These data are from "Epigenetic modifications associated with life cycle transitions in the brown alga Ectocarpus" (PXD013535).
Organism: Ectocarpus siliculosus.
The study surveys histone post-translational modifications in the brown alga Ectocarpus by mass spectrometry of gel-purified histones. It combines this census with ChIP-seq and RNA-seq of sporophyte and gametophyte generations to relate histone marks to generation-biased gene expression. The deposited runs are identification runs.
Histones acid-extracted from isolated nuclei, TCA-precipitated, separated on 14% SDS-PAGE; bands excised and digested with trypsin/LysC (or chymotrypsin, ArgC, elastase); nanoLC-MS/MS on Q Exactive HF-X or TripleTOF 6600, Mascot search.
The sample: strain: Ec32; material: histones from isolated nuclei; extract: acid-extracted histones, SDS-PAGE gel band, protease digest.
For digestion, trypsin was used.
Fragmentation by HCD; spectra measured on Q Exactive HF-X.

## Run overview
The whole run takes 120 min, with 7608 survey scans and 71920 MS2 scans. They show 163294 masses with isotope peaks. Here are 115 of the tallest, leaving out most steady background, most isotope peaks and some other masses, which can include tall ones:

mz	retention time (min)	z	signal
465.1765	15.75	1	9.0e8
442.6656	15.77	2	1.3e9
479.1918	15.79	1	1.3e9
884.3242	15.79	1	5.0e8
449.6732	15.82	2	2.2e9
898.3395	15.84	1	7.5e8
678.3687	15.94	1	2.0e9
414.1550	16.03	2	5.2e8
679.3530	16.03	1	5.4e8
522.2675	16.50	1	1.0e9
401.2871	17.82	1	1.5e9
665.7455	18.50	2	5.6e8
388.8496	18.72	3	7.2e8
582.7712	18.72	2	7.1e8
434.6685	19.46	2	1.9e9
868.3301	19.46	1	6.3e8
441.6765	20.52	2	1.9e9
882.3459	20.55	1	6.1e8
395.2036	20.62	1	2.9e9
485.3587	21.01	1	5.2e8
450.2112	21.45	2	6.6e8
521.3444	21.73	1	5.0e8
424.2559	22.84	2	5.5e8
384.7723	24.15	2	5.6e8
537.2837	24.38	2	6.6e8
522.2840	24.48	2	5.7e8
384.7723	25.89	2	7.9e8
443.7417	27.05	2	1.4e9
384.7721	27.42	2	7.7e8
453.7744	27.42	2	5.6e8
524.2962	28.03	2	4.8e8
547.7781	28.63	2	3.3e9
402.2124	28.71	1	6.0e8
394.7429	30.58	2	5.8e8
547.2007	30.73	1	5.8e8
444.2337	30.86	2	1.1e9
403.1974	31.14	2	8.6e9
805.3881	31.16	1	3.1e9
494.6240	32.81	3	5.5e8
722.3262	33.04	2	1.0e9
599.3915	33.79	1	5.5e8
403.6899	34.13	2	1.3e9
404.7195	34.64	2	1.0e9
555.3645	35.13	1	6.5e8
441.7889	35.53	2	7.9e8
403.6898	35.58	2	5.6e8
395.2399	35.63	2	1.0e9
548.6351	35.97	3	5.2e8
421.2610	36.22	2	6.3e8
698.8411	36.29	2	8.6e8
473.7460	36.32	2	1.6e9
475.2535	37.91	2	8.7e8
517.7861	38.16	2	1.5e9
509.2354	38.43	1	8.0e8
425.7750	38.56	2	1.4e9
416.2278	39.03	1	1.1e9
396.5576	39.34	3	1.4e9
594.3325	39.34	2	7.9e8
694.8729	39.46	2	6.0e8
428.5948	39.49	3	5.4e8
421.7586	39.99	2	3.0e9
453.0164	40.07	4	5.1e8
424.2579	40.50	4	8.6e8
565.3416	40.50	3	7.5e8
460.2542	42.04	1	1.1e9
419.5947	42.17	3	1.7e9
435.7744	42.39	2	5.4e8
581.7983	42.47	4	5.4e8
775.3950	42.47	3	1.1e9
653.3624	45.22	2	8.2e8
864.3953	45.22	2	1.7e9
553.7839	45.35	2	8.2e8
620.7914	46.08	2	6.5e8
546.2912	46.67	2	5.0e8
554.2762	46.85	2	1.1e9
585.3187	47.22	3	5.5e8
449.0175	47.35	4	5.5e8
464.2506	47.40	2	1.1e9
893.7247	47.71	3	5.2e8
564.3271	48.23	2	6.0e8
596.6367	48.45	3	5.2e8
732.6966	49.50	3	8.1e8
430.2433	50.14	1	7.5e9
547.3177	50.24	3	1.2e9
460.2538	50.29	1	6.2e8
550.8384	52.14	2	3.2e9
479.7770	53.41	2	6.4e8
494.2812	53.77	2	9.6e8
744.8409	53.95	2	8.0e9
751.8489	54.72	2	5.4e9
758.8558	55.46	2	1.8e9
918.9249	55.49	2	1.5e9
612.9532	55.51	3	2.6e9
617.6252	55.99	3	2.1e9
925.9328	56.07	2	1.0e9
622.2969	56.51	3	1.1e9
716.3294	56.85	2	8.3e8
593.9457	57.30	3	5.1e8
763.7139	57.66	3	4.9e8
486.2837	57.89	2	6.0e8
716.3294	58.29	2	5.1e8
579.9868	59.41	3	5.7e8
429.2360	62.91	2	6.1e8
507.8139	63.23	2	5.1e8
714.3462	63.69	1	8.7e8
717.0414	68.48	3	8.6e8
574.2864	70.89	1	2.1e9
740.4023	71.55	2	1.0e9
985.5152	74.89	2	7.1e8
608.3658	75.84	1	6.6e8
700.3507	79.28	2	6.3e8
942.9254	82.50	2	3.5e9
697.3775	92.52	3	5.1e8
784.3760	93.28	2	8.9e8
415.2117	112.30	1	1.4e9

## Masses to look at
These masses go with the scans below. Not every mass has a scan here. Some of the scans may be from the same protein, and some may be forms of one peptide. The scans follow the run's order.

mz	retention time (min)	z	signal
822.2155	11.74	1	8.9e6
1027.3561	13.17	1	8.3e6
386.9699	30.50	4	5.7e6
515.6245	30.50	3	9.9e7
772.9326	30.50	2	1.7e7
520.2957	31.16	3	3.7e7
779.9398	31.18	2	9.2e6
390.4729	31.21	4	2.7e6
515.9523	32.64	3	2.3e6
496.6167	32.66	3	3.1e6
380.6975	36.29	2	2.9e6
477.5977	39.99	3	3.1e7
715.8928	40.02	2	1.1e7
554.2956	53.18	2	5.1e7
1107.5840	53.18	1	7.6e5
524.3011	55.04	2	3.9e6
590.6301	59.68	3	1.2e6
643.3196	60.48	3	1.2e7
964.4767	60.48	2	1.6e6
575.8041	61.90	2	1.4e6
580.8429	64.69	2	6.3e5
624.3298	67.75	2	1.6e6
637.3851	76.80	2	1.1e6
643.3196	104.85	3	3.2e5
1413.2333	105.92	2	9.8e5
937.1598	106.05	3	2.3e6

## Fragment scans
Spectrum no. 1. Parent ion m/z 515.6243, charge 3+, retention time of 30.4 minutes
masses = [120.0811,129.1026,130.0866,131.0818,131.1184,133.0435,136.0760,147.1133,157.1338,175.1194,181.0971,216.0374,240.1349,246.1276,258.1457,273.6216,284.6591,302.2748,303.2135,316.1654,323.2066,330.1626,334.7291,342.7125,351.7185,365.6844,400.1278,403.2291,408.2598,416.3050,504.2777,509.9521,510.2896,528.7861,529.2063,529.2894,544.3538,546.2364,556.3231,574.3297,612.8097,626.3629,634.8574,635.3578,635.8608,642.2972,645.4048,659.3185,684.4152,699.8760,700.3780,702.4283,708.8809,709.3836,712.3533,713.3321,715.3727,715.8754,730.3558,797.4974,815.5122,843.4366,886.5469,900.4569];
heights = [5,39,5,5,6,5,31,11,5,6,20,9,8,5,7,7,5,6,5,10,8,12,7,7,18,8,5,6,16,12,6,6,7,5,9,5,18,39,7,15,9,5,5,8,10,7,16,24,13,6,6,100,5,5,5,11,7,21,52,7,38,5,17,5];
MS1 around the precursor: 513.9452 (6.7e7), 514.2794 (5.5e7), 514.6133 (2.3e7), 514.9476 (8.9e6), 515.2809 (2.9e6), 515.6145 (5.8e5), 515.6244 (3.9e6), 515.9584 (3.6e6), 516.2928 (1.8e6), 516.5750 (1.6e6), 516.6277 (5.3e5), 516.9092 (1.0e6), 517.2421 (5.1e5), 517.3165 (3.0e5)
Labelled peaks:
y1: 147.11
y2: 303.21
y3: 416.31
y4: 544.35
y5: 645.40
y5++: 323.21
y6: 702.43
y6++: 351.72
y7: 815.51
y7++: 408.26
y8: 886.55
y12++: 708.88
b2: 258.15
b4: 546.24
b4++: 273.62
b5: 659.32
b5++: 330.16
b6: 730.36
b6++: 365.68
b7: 843.44
b8: 900.46
b12++: 699.88
y1-H2O: 129.10
y1-NH3: 130.09
y6-H2O: 684.42
y6-H2O++: 342.71
y7-H2O: 797.50
y11-H2O++: 635.36
y11-NH3++: 635.86
y12-NH3++: 700.38
b2-H2O: 240.13
b4-NH3: 529.21
b5-NH3: 642.30
b6-H2O: 712.35
b6-NH3: 713.33
precursor-NH3+++: 509.95
immonium C(cam): 133.04
precursor-NH3+++ iso1: 510.29
y12++ iso1: 709.38
Top hit: KEQC(+57.02)LALGTQLRK
Confidence: very strong
Source protein: Photosystem I reaction center subunit II (psaD, D1J785)

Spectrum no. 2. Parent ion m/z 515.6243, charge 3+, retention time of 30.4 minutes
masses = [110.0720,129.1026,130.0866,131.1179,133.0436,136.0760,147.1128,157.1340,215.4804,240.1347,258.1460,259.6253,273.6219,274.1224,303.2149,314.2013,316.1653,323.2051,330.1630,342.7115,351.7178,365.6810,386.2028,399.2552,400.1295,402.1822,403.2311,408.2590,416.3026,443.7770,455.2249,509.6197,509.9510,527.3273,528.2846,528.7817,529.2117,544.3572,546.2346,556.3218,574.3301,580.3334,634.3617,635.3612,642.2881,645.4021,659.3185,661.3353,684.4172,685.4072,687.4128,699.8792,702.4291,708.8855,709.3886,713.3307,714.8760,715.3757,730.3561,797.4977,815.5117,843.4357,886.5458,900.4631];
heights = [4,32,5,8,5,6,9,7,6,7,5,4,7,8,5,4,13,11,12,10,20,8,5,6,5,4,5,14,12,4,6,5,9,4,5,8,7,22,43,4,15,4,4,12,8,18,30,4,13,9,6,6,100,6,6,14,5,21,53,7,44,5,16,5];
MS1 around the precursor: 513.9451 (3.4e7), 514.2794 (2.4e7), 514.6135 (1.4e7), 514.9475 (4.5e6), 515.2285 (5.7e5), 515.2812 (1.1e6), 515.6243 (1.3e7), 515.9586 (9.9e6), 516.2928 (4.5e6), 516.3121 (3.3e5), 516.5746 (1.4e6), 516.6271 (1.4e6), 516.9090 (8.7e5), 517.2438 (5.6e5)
The same precursor as scan 1 and at about the same time. The peaks in common include that scan's y5, y5++, y6, y6++, y7, y7++, y8 and y12++.
Labelled peaks:
y1: 147.11
y2: 303.21
y3: 416.30
y4: 544.36
y5: 645.40
y5++: 323.21
y6: 702.43
y6++: 351.72
y7: 815.51
y7++: 408.26
y8: 886.55
y8++: 443.78
y10++: 580.33
y12++: 708.89
b2: 258.15
b3: 386.20
b4: 546.23
b4++: 273.62
b5: 659.32
b5++: 330.16
b6: 730.36
b6++: 365.68
b7: 843.44
b8: 900.46
b12++: 699.88
y1-H2O: 129.10
y1-NH3: 130.09
y4-NH3: 527.33
y5-H2O++: 314.20
y6-H2O: 684.42
y6-NH3: 685.41
y6-H2O++: 342.71
y7-H2O: 797.50
y7-H2O++: 399.26
y11-H2O++: 635.36
b2-H2O: 240.13
b4-NH3: 529.21
b5-NH3: 642.29
b6-NH3: 713.33
precursor-H2O+++: 509.62
precursor-NH3+++: 509.95
C(+57.02)L internal: 274.12
QC(+57.02)L internal: 402.18
immonium C(cam): 133.04
y12++ iso1: 709.39
Top hit: KEQC(+57.02)LALGTQLRK
Confidence: very strong
Source protein: Photosystem I reaction center subunit II (psaD, D1J785)

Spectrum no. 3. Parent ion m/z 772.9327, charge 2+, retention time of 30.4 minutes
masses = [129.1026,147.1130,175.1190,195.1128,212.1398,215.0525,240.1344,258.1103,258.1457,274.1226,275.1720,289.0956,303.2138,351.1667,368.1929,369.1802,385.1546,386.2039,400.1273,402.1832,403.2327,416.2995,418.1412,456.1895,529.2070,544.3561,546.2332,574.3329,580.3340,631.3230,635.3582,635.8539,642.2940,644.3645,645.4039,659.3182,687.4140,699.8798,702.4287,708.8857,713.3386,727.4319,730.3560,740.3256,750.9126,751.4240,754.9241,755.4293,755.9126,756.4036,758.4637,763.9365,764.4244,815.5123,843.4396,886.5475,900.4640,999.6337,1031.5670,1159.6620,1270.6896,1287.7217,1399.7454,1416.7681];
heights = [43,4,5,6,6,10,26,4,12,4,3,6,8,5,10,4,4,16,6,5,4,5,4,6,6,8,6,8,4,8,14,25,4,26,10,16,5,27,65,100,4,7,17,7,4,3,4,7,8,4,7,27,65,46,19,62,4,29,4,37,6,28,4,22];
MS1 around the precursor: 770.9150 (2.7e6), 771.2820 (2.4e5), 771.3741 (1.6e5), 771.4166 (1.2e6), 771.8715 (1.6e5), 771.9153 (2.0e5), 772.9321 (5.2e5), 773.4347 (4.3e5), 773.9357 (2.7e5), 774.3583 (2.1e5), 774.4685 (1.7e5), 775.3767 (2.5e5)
The same neutral mass as scan 1, in a different charge state and at about the same time. Shared peaks include scan 1's y2, y3, y4, y5, y6, y7, y8 and y12++.
Labelled peaks:
y1: 147.11
y2: 303.21
y3: 416.30
y4: 544.36
y5: 645.40
y6: 702.43
y7: 815.51
y8: 886.55
y9: 999.63
y10: 1159.66
y10++: 580.33
y11: 1287.72
y11++: 644.36
y12: 1416.77
y12++: 708.89
b2: 258.15
b3: 386.20
b4: 546.23
b5: 659.32
b6: 730.36
b7: 843.44
b8: 900.46
b12++: 699.88
y1-H2O: 129.10
y11-NH3: 1270.69
y11-H2O++: 635.36
y11-NH3++: 635.85
y12-NH3: 1399.75
b2-H2O: 240.13
b3-H2O: 368.19
b3-NH3: 369.18
b4-NH3: 529.21
b5-NH3: 642.29
a5: 631.32
precursor-NH3++: 764.42
EQ internal: 258.11
C(+57.02)L internal: 274.12
QC(+57.02) internal: 289.10
EQC(+57.02)-H2O internal: 400.13
QC(+57.02)L internal: 402.18
EQC(+57.02) internal: 418.14
Top hit: KEQC(+57.02)LALGTQLRK
Confidence: very strong
Source protein: Photosystem I reaction center subunit II (psaD, D1J785)

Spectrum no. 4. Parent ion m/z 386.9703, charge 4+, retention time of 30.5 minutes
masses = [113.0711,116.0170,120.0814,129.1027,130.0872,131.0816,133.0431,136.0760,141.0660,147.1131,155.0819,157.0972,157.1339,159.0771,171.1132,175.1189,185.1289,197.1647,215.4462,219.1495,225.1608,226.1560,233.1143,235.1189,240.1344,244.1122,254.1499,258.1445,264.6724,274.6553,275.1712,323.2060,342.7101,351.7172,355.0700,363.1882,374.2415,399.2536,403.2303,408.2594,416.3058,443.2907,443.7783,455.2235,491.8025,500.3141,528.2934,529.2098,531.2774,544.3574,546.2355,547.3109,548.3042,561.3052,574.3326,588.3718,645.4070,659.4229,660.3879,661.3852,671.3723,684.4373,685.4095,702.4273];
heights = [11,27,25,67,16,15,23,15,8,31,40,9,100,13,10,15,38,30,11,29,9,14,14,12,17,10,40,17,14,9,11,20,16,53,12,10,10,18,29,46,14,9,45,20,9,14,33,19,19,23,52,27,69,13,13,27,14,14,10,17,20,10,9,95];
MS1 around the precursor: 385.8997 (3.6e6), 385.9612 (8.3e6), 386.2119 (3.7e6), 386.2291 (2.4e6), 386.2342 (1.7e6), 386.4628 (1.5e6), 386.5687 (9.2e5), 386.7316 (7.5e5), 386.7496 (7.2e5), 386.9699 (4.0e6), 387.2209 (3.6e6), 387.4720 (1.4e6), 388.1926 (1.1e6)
The same neutral mass as scan 1, in a different charge state and at about the same time. Recurring here: that scan's b4, y1, y4, y5, y5++, y6, y6++ and y7++.
Labelled peaks:
y1: 147.11
y4: 544.36
y5: 645.41
y5++: 323.21
y6: 702.43
y6++: 351.72
y7++: 408.26
y8++: 443.78
b2: 258.14
b4: 546.24
y1-H2O: 129.10
y1-NH3: 130.09
y6-H2O++: 342.71
y7-H2O++: 399.25
y9-NH3++: 491.80
b2-H2O: 240.13
b4-NH3: 529.21
immonium C(cam): 133.04
Top hit: KEQC(+57.02)LALGTQLRK
Confidence: very strong
Source protein: Photosystem I reaction center subunit II (psaD, D1J785)

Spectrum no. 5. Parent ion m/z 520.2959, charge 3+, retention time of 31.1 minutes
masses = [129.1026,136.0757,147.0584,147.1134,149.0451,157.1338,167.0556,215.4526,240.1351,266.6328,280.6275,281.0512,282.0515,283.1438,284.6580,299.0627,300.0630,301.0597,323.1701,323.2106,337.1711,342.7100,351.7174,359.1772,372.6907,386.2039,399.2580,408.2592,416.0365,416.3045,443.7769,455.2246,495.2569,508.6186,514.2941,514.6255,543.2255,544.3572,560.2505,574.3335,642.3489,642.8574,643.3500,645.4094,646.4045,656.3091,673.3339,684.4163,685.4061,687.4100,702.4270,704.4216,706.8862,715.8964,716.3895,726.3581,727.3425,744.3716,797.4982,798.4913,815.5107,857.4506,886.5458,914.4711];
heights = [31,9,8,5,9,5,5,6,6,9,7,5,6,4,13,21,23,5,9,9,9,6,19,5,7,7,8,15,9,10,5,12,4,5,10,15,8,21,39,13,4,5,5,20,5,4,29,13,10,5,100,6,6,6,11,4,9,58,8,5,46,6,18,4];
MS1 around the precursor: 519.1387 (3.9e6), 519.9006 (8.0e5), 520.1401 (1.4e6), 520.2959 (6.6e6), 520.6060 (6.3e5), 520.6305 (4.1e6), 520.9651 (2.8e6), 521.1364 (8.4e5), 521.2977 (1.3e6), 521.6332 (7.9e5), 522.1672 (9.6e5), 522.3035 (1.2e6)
Compared with scan 4, this peptide measures about 14.01 Da heavier. The peaks in common include scan 4's y1, y4, y5, y5++, y6, y6++, y7++ and y8++. Moved by the same mass: that scan's b4 to 560.25.
Labelled peaks:
y1: 147.11
y3: 416.30
y4: 544.36
y5: 645.41
y5++: 323.21
y6: 702.43
y6++: 351.72
y7: 815.51
y7++: 408.26
y8: 886.55
y8++: 443.78
b4: 560.25
b4++: 280.63
b5: 673.33
b5++: 337.17
b6: 744.37
b6++: 372.69
b7: 857.45
b8: 914.47
b12++: 706.89
y1-H2O: 129.10
y6-H2O: 684.42
y6-NH3: 685.41
y6-H2O++: 342.71
y7-H2O: 797.50
y7-NH3: 798.49
y7-H2O++: 399.26
b4-NH3: 543.23
b5-NH3: 656.31
b6-H2O: 726.36
b6-NH3: 727.34
precursor-H2O+++: 514.29
precursor-NH3+++: 514.63
Top hit: K(+14.02)EQC(+57.02)LALGTQLRK
Confidence: strong
Lower-ranked matches: KE(+14.02)QC(+57.02)LALGTQLRK - very weak
Positional isomers that this scan does not fully resolve.
Source protein: Photosystem I reaction center subunit II (psaD, D1J785)

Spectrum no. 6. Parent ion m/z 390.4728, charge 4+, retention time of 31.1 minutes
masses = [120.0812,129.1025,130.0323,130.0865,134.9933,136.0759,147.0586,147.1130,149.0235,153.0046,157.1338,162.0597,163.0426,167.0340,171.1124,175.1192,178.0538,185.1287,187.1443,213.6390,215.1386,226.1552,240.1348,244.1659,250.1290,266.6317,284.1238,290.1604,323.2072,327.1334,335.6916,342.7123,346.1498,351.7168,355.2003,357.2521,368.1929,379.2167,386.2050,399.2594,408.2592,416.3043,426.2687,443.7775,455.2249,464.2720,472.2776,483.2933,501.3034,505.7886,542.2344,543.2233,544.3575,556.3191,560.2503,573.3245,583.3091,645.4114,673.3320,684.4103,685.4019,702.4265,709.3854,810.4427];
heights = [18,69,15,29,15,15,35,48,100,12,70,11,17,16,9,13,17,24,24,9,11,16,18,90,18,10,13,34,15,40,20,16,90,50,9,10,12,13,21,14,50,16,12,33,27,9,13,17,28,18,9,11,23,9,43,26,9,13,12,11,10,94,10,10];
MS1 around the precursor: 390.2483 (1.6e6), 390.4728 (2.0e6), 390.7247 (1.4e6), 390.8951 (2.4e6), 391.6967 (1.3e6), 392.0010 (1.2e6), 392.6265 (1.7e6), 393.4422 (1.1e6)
The same neutral mass as scan 5, in a different charge state and at about the same time. The peaks in common include that scan's y1, y4, y5, y5++, y6, y6++, y7++ and y8++.
Labelled peaks:
y1: 147.11
y4: 544.36
y5: 645.41
y5++: 323.21
y6: 702.43
y6++: 351.72
y7++: 408.26
y8++: 443.78
b4: 560.25
b5: 673.33
y1-H2O: 129.10
y1-NH3: 130.09
y6-H2O: 684.41
y6-NH3: 685.40
y6-H2O++: 342.71
b4-H2O: 542.23
b4-NH3: 543.22
a2: 244.17
Top hit: K(+14.02)EQC(+57.02)LALGTQLRK
Confidence: very strong
Source protein: Photosystem I reaction center subunit II (psaD, D1J785)

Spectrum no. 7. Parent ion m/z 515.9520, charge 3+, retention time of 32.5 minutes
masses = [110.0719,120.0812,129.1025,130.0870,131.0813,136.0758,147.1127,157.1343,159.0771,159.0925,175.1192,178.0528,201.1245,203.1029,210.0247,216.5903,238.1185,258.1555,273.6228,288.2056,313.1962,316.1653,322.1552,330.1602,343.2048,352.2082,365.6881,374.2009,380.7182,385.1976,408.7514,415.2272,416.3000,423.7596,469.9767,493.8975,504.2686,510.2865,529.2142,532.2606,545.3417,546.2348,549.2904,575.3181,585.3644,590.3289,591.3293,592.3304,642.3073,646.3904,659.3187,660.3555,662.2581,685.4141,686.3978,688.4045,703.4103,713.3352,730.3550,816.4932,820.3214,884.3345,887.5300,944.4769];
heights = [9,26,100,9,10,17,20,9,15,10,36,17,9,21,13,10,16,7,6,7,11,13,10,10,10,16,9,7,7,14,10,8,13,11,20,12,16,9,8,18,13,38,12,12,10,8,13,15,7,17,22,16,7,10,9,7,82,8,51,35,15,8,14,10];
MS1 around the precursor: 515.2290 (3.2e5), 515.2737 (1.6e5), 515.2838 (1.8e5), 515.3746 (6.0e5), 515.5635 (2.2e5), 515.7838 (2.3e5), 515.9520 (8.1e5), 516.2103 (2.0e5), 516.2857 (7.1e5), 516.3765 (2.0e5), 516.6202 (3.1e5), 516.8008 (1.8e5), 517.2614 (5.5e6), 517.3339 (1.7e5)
Relative to scan 4, the neutral mass is about 0.98 Da heavier. Recurring here: that scan's b4 and y1. Moved by the same mass, divided by the ion's charge: that scan's y4 to 545.34, y5 to 646.39, y6 to 703.41, y6++ to 352.21, y7++ to 408.75.
Labelled peaks:
y1: 147.11
y3: 416.30
y4: 545.34
y5: 646.39
y6: 703.41
y6++: 352.21
y7: 816.49
y7++: 408.75
y8: 887.53
b4: 546.23
b4++: 273.62
b5: 659.32
b5++: 330.16
b6: 730.36
y1-H2O: 129.10
y1-NH3: 130.09
y6-H2O++: 343.20
b4-NH3: 529.21
b6-NH3: 713.34
Top hit: KEQC(+57.02)LALGTQ(+0.98)LRK
Confidence: very strong
Source protein: Photosystem I reaction center subunit II (psaD, D1J785)

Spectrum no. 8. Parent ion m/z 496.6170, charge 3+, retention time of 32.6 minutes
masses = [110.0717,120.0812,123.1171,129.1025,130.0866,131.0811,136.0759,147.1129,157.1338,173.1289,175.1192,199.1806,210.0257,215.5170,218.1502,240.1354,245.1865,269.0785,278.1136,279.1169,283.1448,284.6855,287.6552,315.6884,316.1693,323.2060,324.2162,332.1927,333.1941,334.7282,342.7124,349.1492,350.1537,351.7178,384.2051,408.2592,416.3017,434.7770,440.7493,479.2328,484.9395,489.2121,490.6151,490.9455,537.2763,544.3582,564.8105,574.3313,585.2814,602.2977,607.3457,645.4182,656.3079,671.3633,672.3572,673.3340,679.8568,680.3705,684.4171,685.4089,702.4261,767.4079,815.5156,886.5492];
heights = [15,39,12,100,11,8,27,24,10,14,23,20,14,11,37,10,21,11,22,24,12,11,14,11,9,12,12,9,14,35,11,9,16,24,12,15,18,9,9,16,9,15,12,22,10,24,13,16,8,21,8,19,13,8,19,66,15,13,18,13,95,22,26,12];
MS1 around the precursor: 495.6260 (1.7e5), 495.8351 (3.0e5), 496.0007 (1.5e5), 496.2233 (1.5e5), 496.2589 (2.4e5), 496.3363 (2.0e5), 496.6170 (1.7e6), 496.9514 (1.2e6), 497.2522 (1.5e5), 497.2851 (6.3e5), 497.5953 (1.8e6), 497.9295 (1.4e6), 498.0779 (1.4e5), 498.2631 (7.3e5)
Compared with scan 3, this peptide measures about 57.02 Da lighter. Shared peaks include scan 3's y1, y3, y4, y6, y7 and y8. Moved by the same mass, divided by the ion's charge: that scan's b4 to 489.21, b5 to 602.30, b6 to 673.33, b12++ to 671.36, y12++ to 680.37.
Labelled peaks:
y1: 147.11
y3: 416.30
y4: 544.36
y5++: 323.21
y6: 702.43
y6++: 351.72
y7: 815.52
y7++: 408.26
y8: 886.55
y12++: 680.37
b4: 489.21
b5: 602.30
b6: 673.33
b12++: 671.36
y1-H2O: 129.10
y1-NH3: 130.09
y6-H2O: 684.42
y6-H2O++: 342.71
y8-H2O++: 434.78
y11-NH3++: 607.35
b2-H2O: 240.14
b6-NH3: 656.31
precursor-H2O+++: 490.62
precursor-NH3+++: 490.95
Top hit: KEQCLALGTQLRK
Confidence: very strong
Source protein: Photosystem I reaction center subunit II (psaD, D1J785)

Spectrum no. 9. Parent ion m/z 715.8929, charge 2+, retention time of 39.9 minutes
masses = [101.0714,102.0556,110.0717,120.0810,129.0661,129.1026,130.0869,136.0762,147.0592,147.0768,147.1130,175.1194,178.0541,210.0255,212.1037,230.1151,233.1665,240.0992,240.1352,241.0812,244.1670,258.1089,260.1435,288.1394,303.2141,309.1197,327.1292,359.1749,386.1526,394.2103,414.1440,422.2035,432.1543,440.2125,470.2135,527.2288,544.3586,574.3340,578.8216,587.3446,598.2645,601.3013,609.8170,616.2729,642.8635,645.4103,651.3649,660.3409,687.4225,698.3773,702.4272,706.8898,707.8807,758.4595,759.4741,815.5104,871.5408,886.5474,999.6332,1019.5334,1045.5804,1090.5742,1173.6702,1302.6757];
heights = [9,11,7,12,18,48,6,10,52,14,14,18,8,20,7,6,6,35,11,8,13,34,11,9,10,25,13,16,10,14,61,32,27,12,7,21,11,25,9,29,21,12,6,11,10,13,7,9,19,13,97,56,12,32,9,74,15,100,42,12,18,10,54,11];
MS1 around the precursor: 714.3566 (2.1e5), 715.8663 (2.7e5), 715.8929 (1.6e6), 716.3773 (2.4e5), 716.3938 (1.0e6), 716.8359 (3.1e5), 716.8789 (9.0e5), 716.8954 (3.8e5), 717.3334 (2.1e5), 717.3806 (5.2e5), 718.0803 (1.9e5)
Relative to scan 5, this peptide measures about 128.09 Da lighter. Shifted by that mass: that scan's y6 to 574.33 (y5 here), y7 to 687.42 (y6 here), y8 to 758.46 (y7 here).
Labelled peaks:
y1: 175.12
y5: 574.33
y6: 687.42
y7: 758.46
y8: 871.54
a2: 244.17
precursor-H2O++: 706.89
immonium Q: 101.07
immonium E: 102.06
Top hit: K(+14.02)EQC(+57.02)LALGTQLR
Confidence: moderate
Lower-ranked matches: KE(+14.02)QC(+57.02)LALGTQLR - very weak
Positional isomers that this scan does not fully resolve.
Source protein: Photosystem I reaction center subunit II (psaD, D1J785)

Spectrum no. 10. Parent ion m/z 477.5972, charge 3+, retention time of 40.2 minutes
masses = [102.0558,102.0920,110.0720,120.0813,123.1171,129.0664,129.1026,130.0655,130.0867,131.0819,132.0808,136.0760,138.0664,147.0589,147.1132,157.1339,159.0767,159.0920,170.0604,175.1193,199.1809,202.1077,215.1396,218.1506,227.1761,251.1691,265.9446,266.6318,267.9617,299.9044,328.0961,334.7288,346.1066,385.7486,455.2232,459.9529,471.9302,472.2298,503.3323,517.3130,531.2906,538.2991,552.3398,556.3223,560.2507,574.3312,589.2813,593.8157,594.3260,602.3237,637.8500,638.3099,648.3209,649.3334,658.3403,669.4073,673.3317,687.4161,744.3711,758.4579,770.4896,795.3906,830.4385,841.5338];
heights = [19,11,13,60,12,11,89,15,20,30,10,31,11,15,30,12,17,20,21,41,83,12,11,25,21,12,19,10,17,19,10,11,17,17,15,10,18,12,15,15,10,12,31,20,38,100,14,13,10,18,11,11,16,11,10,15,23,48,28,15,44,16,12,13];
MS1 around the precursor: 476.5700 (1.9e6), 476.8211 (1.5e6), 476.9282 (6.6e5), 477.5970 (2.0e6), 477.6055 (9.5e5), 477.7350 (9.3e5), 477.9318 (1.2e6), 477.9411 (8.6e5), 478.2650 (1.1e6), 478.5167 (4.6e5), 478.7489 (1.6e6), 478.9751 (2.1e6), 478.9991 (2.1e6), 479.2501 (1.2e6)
Against scan 6, this peptide measures about 128.09 Da lighter. Shared peaks include that scan's b4 and b5. Moved by the same mass: that scan's y5 to 517.31 (y4 here), y6 to 574.33 (y5 here).
Labelled peaks:
y1: 175.12
y4: 517.31
y5: 574.33
y6: 687.42
y7: 758.46
b4: 560.25
b5: 673.33
b6: 744.37
y5-H2O: 556.32
y6-H2O: 669.41
immonium E: 102.06
Top hit: K(+14.02)EQC(+57.02)LALGTQLR
Confidence: strong
Lower-ranked matches: KE(+14.02)QC(+57.02)LALGTQLR - very weak
Positional isomers that this scan does not fully resolve.
Source protein: Photosystem I reaction center subunit II (psaD, D1J785)

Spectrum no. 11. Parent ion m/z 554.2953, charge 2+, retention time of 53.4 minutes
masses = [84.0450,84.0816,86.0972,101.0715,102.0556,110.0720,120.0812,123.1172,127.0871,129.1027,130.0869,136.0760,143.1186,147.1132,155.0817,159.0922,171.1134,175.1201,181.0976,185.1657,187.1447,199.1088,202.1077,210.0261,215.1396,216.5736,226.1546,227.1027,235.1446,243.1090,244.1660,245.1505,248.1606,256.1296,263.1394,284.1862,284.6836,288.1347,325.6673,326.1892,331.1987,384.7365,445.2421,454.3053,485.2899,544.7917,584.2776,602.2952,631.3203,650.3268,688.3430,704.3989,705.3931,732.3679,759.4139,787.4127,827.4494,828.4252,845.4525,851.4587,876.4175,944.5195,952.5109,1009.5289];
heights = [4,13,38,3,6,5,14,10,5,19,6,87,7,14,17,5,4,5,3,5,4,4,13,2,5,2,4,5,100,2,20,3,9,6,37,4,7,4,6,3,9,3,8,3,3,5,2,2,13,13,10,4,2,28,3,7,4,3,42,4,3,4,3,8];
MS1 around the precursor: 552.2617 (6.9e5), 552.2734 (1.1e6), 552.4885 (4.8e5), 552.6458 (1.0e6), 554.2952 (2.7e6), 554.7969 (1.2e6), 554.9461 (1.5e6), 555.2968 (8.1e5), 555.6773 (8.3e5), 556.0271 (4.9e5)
Labelled peaks:
y1: 147.11
y2: 244.17
y3: 331.20
y4: 445.24
y5: 631.32
y6: 732.37
y7: 845.45
y8: 944.52
b2: 263.14
y1-H2O: 129.10
y1-NH3: 130.09
y2-H2O: 226.15
y7-H2O: 827.45
y7-NH3: 828.43
a2: 235.14
IT-CO internal: 187.14
IT internal: 215.14
TW internal: 288.13
immonium K-NH3: 84.08
immonium L/I: 86.10
immonium Y: 136.08
immonium W: 159.09
Top hit: YVITWNSPK
Confidence: very strong
Source protein: Photosystem I reaction center subunit II (psaD, D1J785)

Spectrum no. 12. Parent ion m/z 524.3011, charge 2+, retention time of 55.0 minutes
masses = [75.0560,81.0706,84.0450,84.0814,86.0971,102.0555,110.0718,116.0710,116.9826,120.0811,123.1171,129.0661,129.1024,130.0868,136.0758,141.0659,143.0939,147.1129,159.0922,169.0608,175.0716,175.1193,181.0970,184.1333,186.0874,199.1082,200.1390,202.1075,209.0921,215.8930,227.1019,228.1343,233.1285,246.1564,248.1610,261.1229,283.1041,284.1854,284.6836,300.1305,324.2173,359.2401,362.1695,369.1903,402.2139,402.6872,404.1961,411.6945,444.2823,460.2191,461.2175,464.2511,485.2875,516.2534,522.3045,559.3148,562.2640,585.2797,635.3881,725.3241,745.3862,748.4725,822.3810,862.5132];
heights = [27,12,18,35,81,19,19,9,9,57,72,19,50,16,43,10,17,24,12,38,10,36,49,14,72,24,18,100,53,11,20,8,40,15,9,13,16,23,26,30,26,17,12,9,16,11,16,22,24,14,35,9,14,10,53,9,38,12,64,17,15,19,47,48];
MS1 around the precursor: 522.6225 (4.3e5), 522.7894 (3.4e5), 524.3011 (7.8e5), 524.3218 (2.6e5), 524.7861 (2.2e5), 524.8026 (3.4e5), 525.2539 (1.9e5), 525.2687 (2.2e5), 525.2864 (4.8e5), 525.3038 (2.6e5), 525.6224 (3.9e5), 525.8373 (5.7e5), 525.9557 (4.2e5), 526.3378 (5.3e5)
Labelled peaks:
y1: 175.12
y2: 246.16
y3: 359.24
y4: 522.30
y5: 635.39
y6: 748.47
y7: 862.51
b2: 186.09
b3: 300.13
b2-NH3: 169.06
b3-NH3: 283.10
immonium Q-NH3: 84.05
immonium L/I: 86.10
immonium Y: 136.08
Top hit: GQNLLYLAR
Confidence: very strong
Source protein: Photosystem I reaction center subunit II (psaD, D1J785)

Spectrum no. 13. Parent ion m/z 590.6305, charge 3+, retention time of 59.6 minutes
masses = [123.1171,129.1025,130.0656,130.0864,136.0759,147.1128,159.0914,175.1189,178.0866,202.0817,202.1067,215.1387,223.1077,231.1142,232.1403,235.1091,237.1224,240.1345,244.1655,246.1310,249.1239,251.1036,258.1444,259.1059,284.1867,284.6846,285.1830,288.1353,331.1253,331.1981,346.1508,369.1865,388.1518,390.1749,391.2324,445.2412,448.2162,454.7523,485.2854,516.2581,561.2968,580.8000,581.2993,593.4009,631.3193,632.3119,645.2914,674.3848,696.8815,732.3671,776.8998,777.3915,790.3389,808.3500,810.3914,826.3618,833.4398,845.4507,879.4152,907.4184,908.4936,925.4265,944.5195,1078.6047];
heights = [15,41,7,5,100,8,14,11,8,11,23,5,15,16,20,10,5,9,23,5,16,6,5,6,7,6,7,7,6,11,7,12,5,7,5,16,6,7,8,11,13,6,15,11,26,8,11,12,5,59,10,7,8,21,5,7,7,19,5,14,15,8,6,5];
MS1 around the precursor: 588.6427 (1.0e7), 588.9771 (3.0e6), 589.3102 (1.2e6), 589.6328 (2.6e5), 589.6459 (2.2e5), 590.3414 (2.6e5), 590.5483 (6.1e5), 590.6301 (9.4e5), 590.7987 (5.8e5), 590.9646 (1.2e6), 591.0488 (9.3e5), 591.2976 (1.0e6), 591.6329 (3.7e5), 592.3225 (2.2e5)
Relative to scan 11, the neutral mass is about 662.29 Da heavier. Shared peaks include that scan's y1, y2, y3, y4, y5, y6, y7 and y8. Moved by the same mass: scan 11's b2 to 925.43 (b7 here).
Labelled peaks:
y1: 147.11
y2: 244.17
y3: 331.20
y4: 445.24
y5: 631.32
y6: 732.37
y7: 845.45
y8: 944.52
b6: 826.36
b7: 925.43
y1-H2O: 129.10
y1-NH3: 130.09
b2-H2O: 259.11
b3-H2O: 388.15
b5-H2O: 645.29
b6-H2O: 808.35
b7-H2O: 907.42
a2: 249.12
NS internal: 202.08
IT internal: 215.14
EK-H2O internal: 240.13
EK internal: 258.14
TW internal: 288.14
KYV internal: 391.23
immonium Y: 136.08
immonium W: 159.09
Top hit: EFEEKYVITWNSPK
Confidence: very strong
Source protein: Photosystem I reaction center subunit II (psaD, D1J785)

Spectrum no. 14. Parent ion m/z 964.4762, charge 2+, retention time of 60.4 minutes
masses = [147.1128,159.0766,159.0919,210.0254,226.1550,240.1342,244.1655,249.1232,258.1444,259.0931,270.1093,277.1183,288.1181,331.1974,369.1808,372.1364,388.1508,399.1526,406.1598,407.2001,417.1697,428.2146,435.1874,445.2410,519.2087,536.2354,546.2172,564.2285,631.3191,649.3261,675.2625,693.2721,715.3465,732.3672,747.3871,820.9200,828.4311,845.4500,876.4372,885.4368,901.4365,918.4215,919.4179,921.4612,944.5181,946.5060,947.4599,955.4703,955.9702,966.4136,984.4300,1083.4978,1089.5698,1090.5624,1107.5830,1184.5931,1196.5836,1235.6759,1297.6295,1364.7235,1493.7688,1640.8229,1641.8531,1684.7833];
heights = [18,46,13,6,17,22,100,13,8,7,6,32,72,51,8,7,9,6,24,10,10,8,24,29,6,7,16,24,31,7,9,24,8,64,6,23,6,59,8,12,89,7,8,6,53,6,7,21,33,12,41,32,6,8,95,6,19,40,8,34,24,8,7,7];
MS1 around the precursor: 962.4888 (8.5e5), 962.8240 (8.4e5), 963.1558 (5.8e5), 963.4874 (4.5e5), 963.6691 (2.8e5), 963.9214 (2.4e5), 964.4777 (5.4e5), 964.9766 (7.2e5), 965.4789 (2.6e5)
Against scan 13, this peptide measures about 158.07 Da heavier. Shared peaks include that scan's y1, y2, y3, y4, y5, y6, y7 and y8. Moved by the same mass: scan 13's b6 to 984.43 (b8 here), b7 to 1083.50 (b9 here).
Labelled peaks:
y1: 147.11
y2: 244.17
y3: 331.20
y4: 445.24
y5: 631.32
y6: 732.37
y7: 845.45
y8: 944.52
y9: 1107.58
y10: 1235.68
y11: 1364.72
y12: 1493.77
y12++: 747.39
y13: 1640.82
y13++: 820.92
y14++: 885.44
b2: 159.08
b3: 288.12
b4: 435.19
b5: 564.23
b6: 693.27
b8: 984.43
b9: 1083.50
b10: 1196.58
b11: 1297.63
b14: 1684.78
y2-H2O: 226.16
y4-NH3: 428.21
y6-NH3: 715.35
y7-NH3: 828.43
y9-H2O: 1089.57
y9-NH3: 1090.56
y14-H2O++: 876.44
b3-H2O: 270.11
b5-H2O: 546.22
b6-H2O: 675.26
b8-H2O: 966.41
a5: 536.24
precursor-H2O++: 955.47
precursor-NH3++: 955.97
EK-H2O internal: 240.13
EF-CO internal: 249.12
EK internal: 258.14
EE internal: 259.09
EF internal: 277.12
EFE-H2O internal: 388.15
EFE internal: 406.16
immonium W: 159.09
Top hit: SAEFEEKYVITWNSPK
Confidence: very strong
Source protein: Photosystem I reaction center subunit II (psaD, D1J785)

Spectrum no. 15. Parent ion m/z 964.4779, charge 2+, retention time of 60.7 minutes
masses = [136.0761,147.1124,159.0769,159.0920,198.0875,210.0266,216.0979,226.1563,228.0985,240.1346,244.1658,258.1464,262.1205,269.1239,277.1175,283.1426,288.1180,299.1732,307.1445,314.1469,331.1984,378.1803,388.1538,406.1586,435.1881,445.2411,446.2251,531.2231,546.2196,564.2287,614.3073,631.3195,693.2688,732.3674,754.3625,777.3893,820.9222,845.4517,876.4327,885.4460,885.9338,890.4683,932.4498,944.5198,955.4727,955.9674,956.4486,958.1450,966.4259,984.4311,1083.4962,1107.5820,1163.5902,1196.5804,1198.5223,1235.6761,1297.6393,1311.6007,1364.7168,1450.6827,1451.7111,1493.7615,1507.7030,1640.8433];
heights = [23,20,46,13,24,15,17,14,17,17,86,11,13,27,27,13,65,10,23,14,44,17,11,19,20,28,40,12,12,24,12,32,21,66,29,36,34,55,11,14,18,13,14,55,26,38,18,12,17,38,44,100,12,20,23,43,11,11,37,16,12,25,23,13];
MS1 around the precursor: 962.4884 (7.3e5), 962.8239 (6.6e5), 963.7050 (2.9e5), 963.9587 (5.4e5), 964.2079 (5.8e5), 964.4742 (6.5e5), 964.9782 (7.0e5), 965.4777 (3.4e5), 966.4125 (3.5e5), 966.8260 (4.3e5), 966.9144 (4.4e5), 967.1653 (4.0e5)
Same precursor as scan 14 and at about the same time. Shared peaks include scan 14's y8, y9, y10, y11, y12, y13, y13++ and y14++.
Labelled peaks:
y1: 147.11
y2: 244.17
y3: 331.20
y4: 445.24
y5: 631.32
y6: 732.37
y7: 845.45
y8: 944.52
y9: 1107.58
y10: 1235.68
y11: 1364.72
y12: 1493.76
y13: 1640.84
y13++: 820.92
y14++: 885.45
b2: 159.08
b3: 288.12
b4: 435.19
b5: 564.23
b6: 693.27
b8: 984.43
b9: 1083.50
b10: 1196.58
b11: 1297.64
y2-H2O: 226.16
y14-H2O++: 876.43
b5-H2O: 546.22
b8-H2O: 966.43
precursor-H2O++: 955.47
precursor-NH3++: 955.97
EK-H2O internal: 240.13
EK internal: 258.15
EF internal: 277.12
EFE internal: 406.16
immonium Y: 136.08
immonium W: 159.09
Top hit: SAEFEEKYVITWNSPK
Confidence: very strong
Source protein: Photosystem I reaction center subunit II (psaD, D1J785)

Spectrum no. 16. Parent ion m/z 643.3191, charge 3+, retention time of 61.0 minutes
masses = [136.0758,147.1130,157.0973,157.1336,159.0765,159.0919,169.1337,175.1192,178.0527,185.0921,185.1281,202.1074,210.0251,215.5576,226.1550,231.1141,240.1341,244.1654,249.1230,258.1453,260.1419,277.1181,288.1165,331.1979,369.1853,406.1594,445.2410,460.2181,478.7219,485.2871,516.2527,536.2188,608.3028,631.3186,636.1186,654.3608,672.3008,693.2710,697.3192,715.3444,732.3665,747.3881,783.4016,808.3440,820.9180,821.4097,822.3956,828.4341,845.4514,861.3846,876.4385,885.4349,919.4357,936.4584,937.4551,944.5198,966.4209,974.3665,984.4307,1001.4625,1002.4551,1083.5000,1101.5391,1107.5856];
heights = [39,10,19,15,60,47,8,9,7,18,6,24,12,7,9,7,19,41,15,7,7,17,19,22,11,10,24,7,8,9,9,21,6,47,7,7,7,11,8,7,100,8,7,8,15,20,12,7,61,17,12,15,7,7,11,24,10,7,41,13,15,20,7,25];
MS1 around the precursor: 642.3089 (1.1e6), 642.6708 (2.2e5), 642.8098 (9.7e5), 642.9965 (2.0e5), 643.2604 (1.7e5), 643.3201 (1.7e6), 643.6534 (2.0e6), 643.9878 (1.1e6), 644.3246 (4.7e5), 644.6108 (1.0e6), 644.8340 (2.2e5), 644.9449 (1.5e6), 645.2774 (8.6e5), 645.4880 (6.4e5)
Same neutral mass as scan 14, at another charge. The peaks in common include scan 14's y5, y6, y7, y8, y9, y12++, y13++ and y14++.
Labelled peaks:
y1: 147.11
y2: 244.17
y3: 331.20
y4: 445.24
y5: 631.32
y6: 732.37
y7: 845.45
y8: 944.52
y9: 1107.59
y12++: 747.39
y13++: 820.92
y14++: 885.43
b2: 159.08
b3: 288.12
b6: 693.27
b8: 984.43
b9: 1083.50
y2-H2O: 226.16
y3-H2O++: 157.10
y6-NH3: 715.34
y14-H2O++: 876.44
b8-H2O: 966.42
SP internal: 185.09
EK-H2O internal: 240.13
EF-CO internal: 249.12
EK internal: 258.15
EF internal: 277.12
EFE internal: 406.16
immonium Y: 136.08
immonium W: 159.09
Top hit: SAEFEEKYVITWNSPK
Confidence: very strong
Source protein: Photosystem I reaction center subunit II (psaD, D1J785)

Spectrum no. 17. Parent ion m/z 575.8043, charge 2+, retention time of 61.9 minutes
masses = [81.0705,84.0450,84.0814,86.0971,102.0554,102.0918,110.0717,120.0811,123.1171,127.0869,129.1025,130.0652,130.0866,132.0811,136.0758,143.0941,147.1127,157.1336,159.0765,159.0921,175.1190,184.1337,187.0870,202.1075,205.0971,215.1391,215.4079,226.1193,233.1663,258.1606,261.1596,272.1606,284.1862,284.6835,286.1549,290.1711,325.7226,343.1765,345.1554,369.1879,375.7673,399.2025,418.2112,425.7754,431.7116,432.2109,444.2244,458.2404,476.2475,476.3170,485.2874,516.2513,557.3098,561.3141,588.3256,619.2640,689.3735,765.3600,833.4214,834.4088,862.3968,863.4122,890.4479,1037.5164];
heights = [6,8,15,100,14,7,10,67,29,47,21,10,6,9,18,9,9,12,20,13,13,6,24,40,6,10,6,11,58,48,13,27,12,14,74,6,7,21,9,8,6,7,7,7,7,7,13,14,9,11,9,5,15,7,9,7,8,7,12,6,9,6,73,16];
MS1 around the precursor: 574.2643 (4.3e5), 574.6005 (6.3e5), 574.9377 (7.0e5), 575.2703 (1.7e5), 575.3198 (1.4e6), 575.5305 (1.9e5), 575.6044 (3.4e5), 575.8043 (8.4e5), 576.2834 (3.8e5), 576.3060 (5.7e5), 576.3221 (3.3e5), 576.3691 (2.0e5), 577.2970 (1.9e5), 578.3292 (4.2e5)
Labelled peaks:
y1: 175.12
y5: 588.33
y6: 689.37
y8: 833.42
y9: 890.45
y10: 1037.52
b2: 261.16
b9: 863.41
y5-NH3++: 286.15
b5-H2O: 444.22
a2: 233.17
TG internal: 159.08
FG internal: 205.10
immonium L/I: 86.10
immonium F: 120.08
immonium W: 159.09
Top hit: IFGGSTGGWLR
Confidence: very strong
Source protein: Photosystem I reaction center subunit II (psaD, D1J785)

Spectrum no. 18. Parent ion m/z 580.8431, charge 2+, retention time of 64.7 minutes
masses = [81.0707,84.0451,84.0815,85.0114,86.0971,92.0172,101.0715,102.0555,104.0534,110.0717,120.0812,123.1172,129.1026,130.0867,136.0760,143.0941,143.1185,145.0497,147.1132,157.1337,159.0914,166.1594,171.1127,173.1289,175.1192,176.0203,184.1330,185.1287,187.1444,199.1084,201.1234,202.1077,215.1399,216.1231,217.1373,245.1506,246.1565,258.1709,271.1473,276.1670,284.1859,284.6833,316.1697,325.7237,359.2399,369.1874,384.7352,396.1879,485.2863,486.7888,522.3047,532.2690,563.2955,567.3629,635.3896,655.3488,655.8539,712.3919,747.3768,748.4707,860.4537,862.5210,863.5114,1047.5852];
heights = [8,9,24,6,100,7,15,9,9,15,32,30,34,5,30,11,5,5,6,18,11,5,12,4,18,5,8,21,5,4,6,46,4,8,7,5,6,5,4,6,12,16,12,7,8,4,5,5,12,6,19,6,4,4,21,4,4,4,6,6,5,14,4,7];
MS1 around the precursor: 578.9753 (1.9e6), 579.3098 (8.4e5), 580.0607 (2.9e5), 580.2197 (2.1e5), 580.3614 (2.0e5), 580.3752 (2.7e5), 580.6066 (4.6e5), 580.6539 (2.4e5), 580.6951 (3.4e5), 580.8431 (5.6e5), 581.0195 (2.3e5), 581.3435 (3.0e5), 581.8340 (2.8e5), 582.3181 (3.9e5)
Against scan 12, this peptide measures about 113.08 Da heavier. Recurring here: that scan's y1, y2, y3, y4, y5, y6 and y7.
Labelled peaks:
y1: 175.12
y2: 246.16
y3: 359.24
y4: 522.30
y5: 635.39
y6: 748.47
y7: 862.52
y9: 1047.59
b2: 171.11
b4-NH3: 396.19
a2: 143.12
immonium Q-NH3: 84.05
immonium L/I: 86.10
immonium Q: 101.07
immonium Y: 136.08
Top hit: LGQNLLYLAR
Confidence: very strong
Source protein: Photosystem I reaction center subunit II (psaD, D1J785)

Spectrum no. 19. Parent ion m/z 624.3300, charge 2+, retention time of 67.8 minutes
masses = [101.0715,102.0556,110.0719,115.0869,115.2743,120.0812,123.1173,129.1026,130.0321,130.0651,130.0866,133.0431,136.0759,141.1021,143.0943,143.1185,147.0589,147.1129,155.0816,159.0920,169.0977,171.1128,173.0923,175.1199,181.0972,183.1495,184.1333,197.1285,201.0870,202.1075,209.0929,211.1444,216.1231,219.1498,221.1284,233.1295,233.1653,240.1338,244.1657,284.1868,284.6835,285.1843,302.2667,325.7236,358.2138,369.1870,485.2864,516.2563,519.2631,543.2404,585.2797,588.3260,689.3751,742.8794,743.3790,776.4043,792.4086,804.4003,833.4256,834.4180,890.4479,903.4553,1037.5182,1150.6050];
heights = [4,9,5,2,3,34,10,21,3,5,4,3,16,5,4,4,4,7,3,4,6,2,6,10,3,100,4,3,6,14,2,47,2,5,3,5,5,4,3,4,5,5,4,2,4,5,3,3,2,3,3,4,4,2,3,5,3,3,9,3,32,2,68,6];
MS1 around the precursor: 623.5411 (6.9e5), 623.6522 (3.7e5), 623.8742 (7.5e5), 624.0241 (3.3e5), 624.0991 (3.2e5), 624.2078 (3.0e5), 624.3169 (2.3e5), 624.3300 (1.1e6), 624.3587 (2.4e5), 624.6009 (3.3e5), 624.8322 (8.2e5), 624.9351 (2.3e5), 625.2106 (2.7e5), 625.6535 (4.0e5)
Relative to scan 17, the neutral mass is about 97.05 Da heavier. The peaks in common include scan 17's y1, y5, y6, y8, y9 and y10. Moved by the same mass: that scan's b2 to 358.21 (b3 here).
Labelled peaks:
y1: 175.12
y5: 588.33
y6: 689.38
y7: 776.40
y8: 833.43
y9: 890.45
y10: 1037.52
y10++: 519.26
y11: 1150.61
b2: 211.14
b3: 358.21
a2: 183.15
immonium F: 120.08
immonium W: 159.09
Top hit: PIFGGSTGGWLR
Confidence: very strong
Source protein: Photosystem I reaction center subunit II (psaD, D1J785)

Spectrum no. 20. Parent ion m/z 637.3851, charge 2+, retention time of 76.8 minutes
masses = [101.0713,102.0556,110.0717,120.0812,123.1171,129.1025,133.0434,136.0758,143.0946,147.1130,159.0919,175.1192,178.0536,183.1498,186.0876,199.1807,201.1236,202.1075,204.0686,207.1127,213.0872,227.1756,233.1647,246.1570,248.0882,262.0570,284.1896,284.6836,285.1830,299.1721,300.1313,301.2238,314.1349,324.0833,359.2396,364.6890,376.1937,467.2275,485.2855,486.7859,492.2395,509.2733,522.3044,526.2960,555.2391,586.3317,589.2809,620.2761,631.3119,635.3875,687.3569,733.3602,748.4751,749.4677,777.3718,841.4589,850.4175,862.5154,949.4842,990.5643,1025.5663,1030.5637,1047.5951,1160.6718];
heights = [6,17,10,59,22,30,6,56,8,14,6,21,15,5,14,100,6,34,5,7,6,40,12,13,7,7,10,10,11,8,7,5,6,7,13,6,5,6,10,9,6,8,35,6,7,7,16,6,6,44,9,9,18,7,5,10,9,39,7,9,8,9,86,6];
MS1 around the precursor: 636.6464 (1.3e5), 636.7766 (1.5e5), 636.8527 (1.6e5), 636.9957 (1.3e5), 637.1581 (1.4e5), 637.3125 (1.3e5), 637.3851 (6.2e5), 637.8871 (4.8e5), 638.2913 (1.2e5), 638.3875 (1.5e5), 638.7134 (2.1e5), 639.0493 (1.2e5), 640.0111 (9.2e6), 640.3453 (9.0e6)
Compared with scan 18, this peptide measures about 113.08 Da heavier. Recurring here: scan 18's y1, y2, y3, y4, y5, y6, y7 and y9.
Labelled peaks:
y1: 175.12
y2: 246.16
y3: 359.24
y4: 522.30
y5: 635.39
y6: 748.48
y7: 862.52
y8: 990.56
y9: 1047.60
y10: 1160.67
b2: 227.18
b5: 526.30
y9-NH3: 1030.56
b5-NH3: 509.27
a2: 199.18
GQ internal: 186.09
LGQ internal: 299.17
GQN internal: 300.13
immonium Q: 101.07
immonium Y: 136.08
Top hit: LLGQNLLYLAR
Confidence: very strong
Source protein: Photosystem I reaction center subunit II (psaD, D1J785)

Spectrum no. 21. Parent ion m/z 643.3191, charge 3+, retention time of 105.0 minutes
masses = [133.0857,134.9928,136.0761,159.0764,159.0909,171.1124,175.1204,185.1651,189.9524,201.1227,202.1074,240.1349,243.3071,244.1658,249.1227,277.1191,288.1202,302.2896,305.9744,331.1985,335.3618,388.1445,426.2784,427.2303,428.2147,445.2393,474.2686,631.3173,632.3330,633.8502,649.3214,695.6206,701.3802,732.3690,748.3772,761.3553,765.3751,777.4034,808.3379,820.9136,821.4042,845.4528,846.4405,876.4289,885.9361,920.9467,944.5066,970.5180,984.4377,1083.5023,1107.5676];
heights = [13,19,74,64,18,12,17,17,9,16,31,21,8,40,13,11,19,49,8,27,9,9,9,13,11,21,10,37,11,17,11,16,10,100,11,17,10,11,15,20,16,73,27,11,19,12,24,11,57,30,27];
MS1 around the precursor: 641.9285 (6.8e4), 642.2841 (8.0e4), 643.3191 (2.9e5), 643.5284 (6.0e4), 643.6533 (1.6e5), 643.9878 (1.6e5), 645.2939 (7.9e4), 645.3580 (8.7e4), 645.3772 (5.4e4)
Same precursor as scan 16, but 44 min later. Recurring here: scan 16's y3, y4, y5, y6, y7, y8, y9 and y13++.
Labelled peaks:
y2: 244.17
y3: 331.20
y4: 445.24
y5: 631.32
y6: 732.37
y7: 845.45
y8: 944.51
y9: 1107.57
y13++: 820.91
y15++: 920.95
b2: 159.08
b3: 288.12
b8: 984.44
b9: 1083.50
b11++: 649.32
y4-H2O: 427.23
y4-NH3: 428.21
y14-H2O++: 876.43
EF-CO internal: 249.12
EF internal: 277.12
immonium Y: 136.08
immonium W: 159.09
Top hit: SAEFEEKYVITWNSPK
Confidence: very strong
Source protein: Photosystem I reaction center subunit II (psaD, D1J785)

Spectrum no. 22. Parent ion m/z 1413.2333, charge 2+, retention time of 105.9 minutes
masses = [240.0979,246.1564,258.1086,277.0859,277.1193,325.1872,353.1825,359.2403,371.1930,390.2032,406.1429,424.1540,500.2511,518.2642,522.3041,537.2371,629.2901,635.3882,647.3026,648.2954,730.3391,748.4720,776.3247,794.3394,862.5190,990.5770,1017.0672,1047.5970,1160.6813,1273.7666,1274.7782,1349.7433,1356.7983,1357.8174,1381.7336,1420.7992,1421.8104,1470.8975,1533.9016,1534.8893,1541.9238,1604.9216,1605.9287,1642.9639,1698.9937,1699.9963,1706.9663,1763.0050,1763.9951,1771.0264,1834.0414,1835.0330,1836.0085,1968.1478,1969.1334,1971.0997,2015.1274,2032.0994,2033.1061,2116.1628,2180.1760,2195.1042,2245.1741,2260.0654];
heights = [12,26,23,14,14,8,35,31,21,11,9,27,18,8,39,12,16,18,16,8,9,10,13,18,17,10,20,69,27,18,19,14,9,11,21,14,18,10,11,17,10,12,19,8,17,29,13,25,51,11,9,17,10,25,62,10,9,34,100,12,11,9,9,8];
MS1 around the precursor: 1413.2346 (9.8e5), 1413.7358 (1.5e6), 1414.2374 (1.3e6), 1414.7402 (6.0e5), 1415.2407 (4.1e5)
Against scan 20, the neutral mass is about 1551.70 Da heavier. Shared peaks include scan 20's y3, y4, y5, y6, y7, y8, y9 and y10.
Labelled peaks:
y2: 246.16
y3: 359.24
y4: 522.30
y5: 635.39
y6: 748.47
y7: 862.52
y8: 990.58
y9: 1047.60
y10: 1160.68
y11: 1273.77
y12: 1420.80
y14: 1604.92
y16: 1763.01
y17: 1834.04
b2: 258.11
b3: 371.19
b4: 518.26
b5: 647.30
b6: 794.34
y12-CH4SO: 1356.80
y16-CH4SO: 1698.99
b2-H2O: 240.10
b3-H2O: 353.18
b4-H2O: 500.25
b5-H2O: 629.29
b6-CH4SO: 730.34
b6-H2O: 776.32
EM(+15.99) internal: 277.09
FE internal: 277.12
LFE internal: 390.20
FEM(+15.99)-H2O internal: 406.14
FEM(+15.99) internal: 424.15
LFEM(+15.99) internal: 537.24
y11 iso1: 1274.78
y12 iso1: 1421.81
y14 iso1: 1605.93
y16-CH4SO iso1: 1700.00
y16 iso1: 1764.00
y17 iso1: 1835.03
Top hit: EQLFEM(+15.99)PTAGTALM(+15.99)LLGQNLLYLAR
Confidence: very strong
Source protein: Photosystem I reaction center subunit II (psaD, D1J785)

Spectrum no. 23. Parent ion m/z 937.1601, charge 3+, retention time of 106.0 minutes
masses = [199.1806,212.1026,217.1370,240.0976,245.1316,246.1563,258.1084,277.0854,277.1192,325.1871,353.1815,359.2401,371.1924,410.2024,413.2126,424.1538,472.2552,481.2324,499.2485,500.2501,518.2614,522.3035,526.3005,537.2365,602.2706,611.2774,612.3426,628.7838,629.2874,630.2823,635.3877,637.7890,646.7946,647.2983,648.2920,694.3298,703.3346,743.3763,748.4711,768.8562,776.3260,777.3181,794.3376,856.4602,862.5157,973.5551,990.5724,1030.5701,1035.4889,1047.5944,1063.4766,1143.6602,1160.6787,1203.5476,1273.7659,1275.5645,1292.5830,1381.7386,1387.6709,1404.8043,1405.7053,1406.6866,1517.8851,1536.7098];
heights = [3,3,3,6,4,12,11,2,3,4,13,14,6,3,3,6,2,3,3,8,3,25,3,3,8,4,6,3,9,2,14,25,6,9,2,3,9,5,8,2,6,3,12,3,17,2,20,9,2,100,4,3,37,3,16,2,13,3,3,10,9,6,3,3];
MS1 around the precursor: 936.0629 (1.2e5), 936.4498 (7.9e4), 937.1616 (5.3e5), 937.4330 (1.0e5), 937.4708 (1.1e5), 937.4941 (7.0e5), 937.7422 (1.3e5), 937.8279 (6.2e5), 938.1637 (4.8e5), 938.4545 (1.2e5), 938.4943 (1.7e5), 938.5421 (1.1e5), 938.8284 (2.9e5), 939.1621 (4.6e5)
Compared with scan 22, the neutral mass is about 15.99 Da lighter. Recurring here: scan 22's y4, y5, y6, y7, y8, y9, y10 and y11. Shifted by that mass: that scan's y12 to 1404.80.
Labelled peaks:
y2: 246.16
y3: 359.24
y4: 522.30
y5: 635.39
y6: 748.47
y7: 862.52
y8: 990.57
y9: 1047.59
y10: 1160.68
y11: 1273.77
y12: 1404.80
y13: 1517.89
b2: 258.11
b3: 371.19
b4: 518.26
b5: 647.30
b6: 794.34
b9: 1063.48
b12: 1292.58
b14: 1536.71
y8-NH3: 973.56
y9-NH3: 1030.57
y10-NH3: 1143.66
b2-H2O: 240.10
b3-H2O: 353.18
b4-H2O: 500.25
b5-H2O: 629.29
b5-NH3: 630.28
b6-H2O: 776.33
b6-NH3: 777.32
b12-NH3: 1275.56
LM-CO internal: 217.14
LM internal: 245.13
EM(+15.99) internal: 277.09
FE internal: 277.12
LGQN internal: 413.21
FEM(+15.99) internal: 424.15
PTAGTA internal: 499.25
LFEM(+15.99) internal: 537.24
Top hit: EQLFEM(+15.99)PTAGTALMLLGQNLLYLAR
Confidence: very strong
Source protein: Photosystem I reaction center subunit II (psaD, D1J785)

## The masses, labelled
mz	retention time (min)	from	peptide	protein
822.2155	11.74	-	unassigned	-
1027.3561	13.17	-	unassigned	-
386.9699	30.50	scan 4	KEQC(+57.02)LALGTQLRK	psaD
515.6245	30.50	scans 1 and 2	KEQC(+57.02)LALGTQLRK	psaD
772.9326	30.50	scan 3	KEQC(+57.02)LALGTQLRK	psaD
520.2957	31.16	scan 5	K(+14.02)EQC(+57.02)LALGTQLRK (site uncertain)	psaD
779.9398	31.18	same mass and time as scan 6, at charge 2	K(+14.02)EQC(+57.02)LALGTQLRK	psaD
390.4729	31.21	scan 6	K(+14.02)EQC(+57.02)LALGTQLRK	psaD
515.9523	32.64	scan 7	KEQC(+57.02)LALGTQ(+0.98)LRK	psaD
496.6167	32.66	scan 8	KEQCLALGTQLRK	psaD
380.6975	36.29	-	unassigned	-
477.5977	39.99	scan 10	K(+14.02)EQC(+57.02)LALGTQLR (site uncertain)	psaD
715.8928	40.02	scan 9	K(+14.02)EQC(+57.02)LALGTQLR (site uncertain)	psaD
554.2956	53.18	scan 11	YVITWNSPK	psaD
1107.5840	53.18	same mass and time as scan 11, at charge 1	YVITWNSPK	psaD
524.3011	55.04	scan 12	GQNLLYLAR	psaD
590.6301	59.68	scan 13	EFEEKYVITWNSPK	psaD
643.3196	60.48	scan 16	SAEFEEKYVITWNSPK	psaD
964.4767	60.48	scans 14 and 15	SAEFEEKYVITWNSPK	psaD
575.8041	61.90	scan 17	IFGGSTGGWLR	psaD
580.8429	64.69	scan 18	LGQNLLYLAR	psaD
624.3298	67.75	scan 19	PIFGGSTGGWLR	psaD
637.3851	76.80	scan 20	LLGQNLLYLAR	psaD
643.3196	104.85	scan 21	SAEFEEKYVITWNSPK	psaD
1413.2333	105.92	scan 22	EQLFEM(+15.99)PTAGTALM(+15.99)LLGQNLLYLAR	psaD
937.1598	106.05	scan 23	EQLFEM(+15.99)PTAGTALMLLGQNLLYLAR	psaD

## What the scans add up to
- Scans 1, 2, 3, 4, 5, 6, 7, 8, 9, 10, 11, 12, 13, 14, 15, 16, 17, 18, 19, 20, 21, 22 and 23: 11 peptides of Photosystem I reaction center subunit II (psaD, D1J785). These scans cover residues 10-75 of its 132 residues.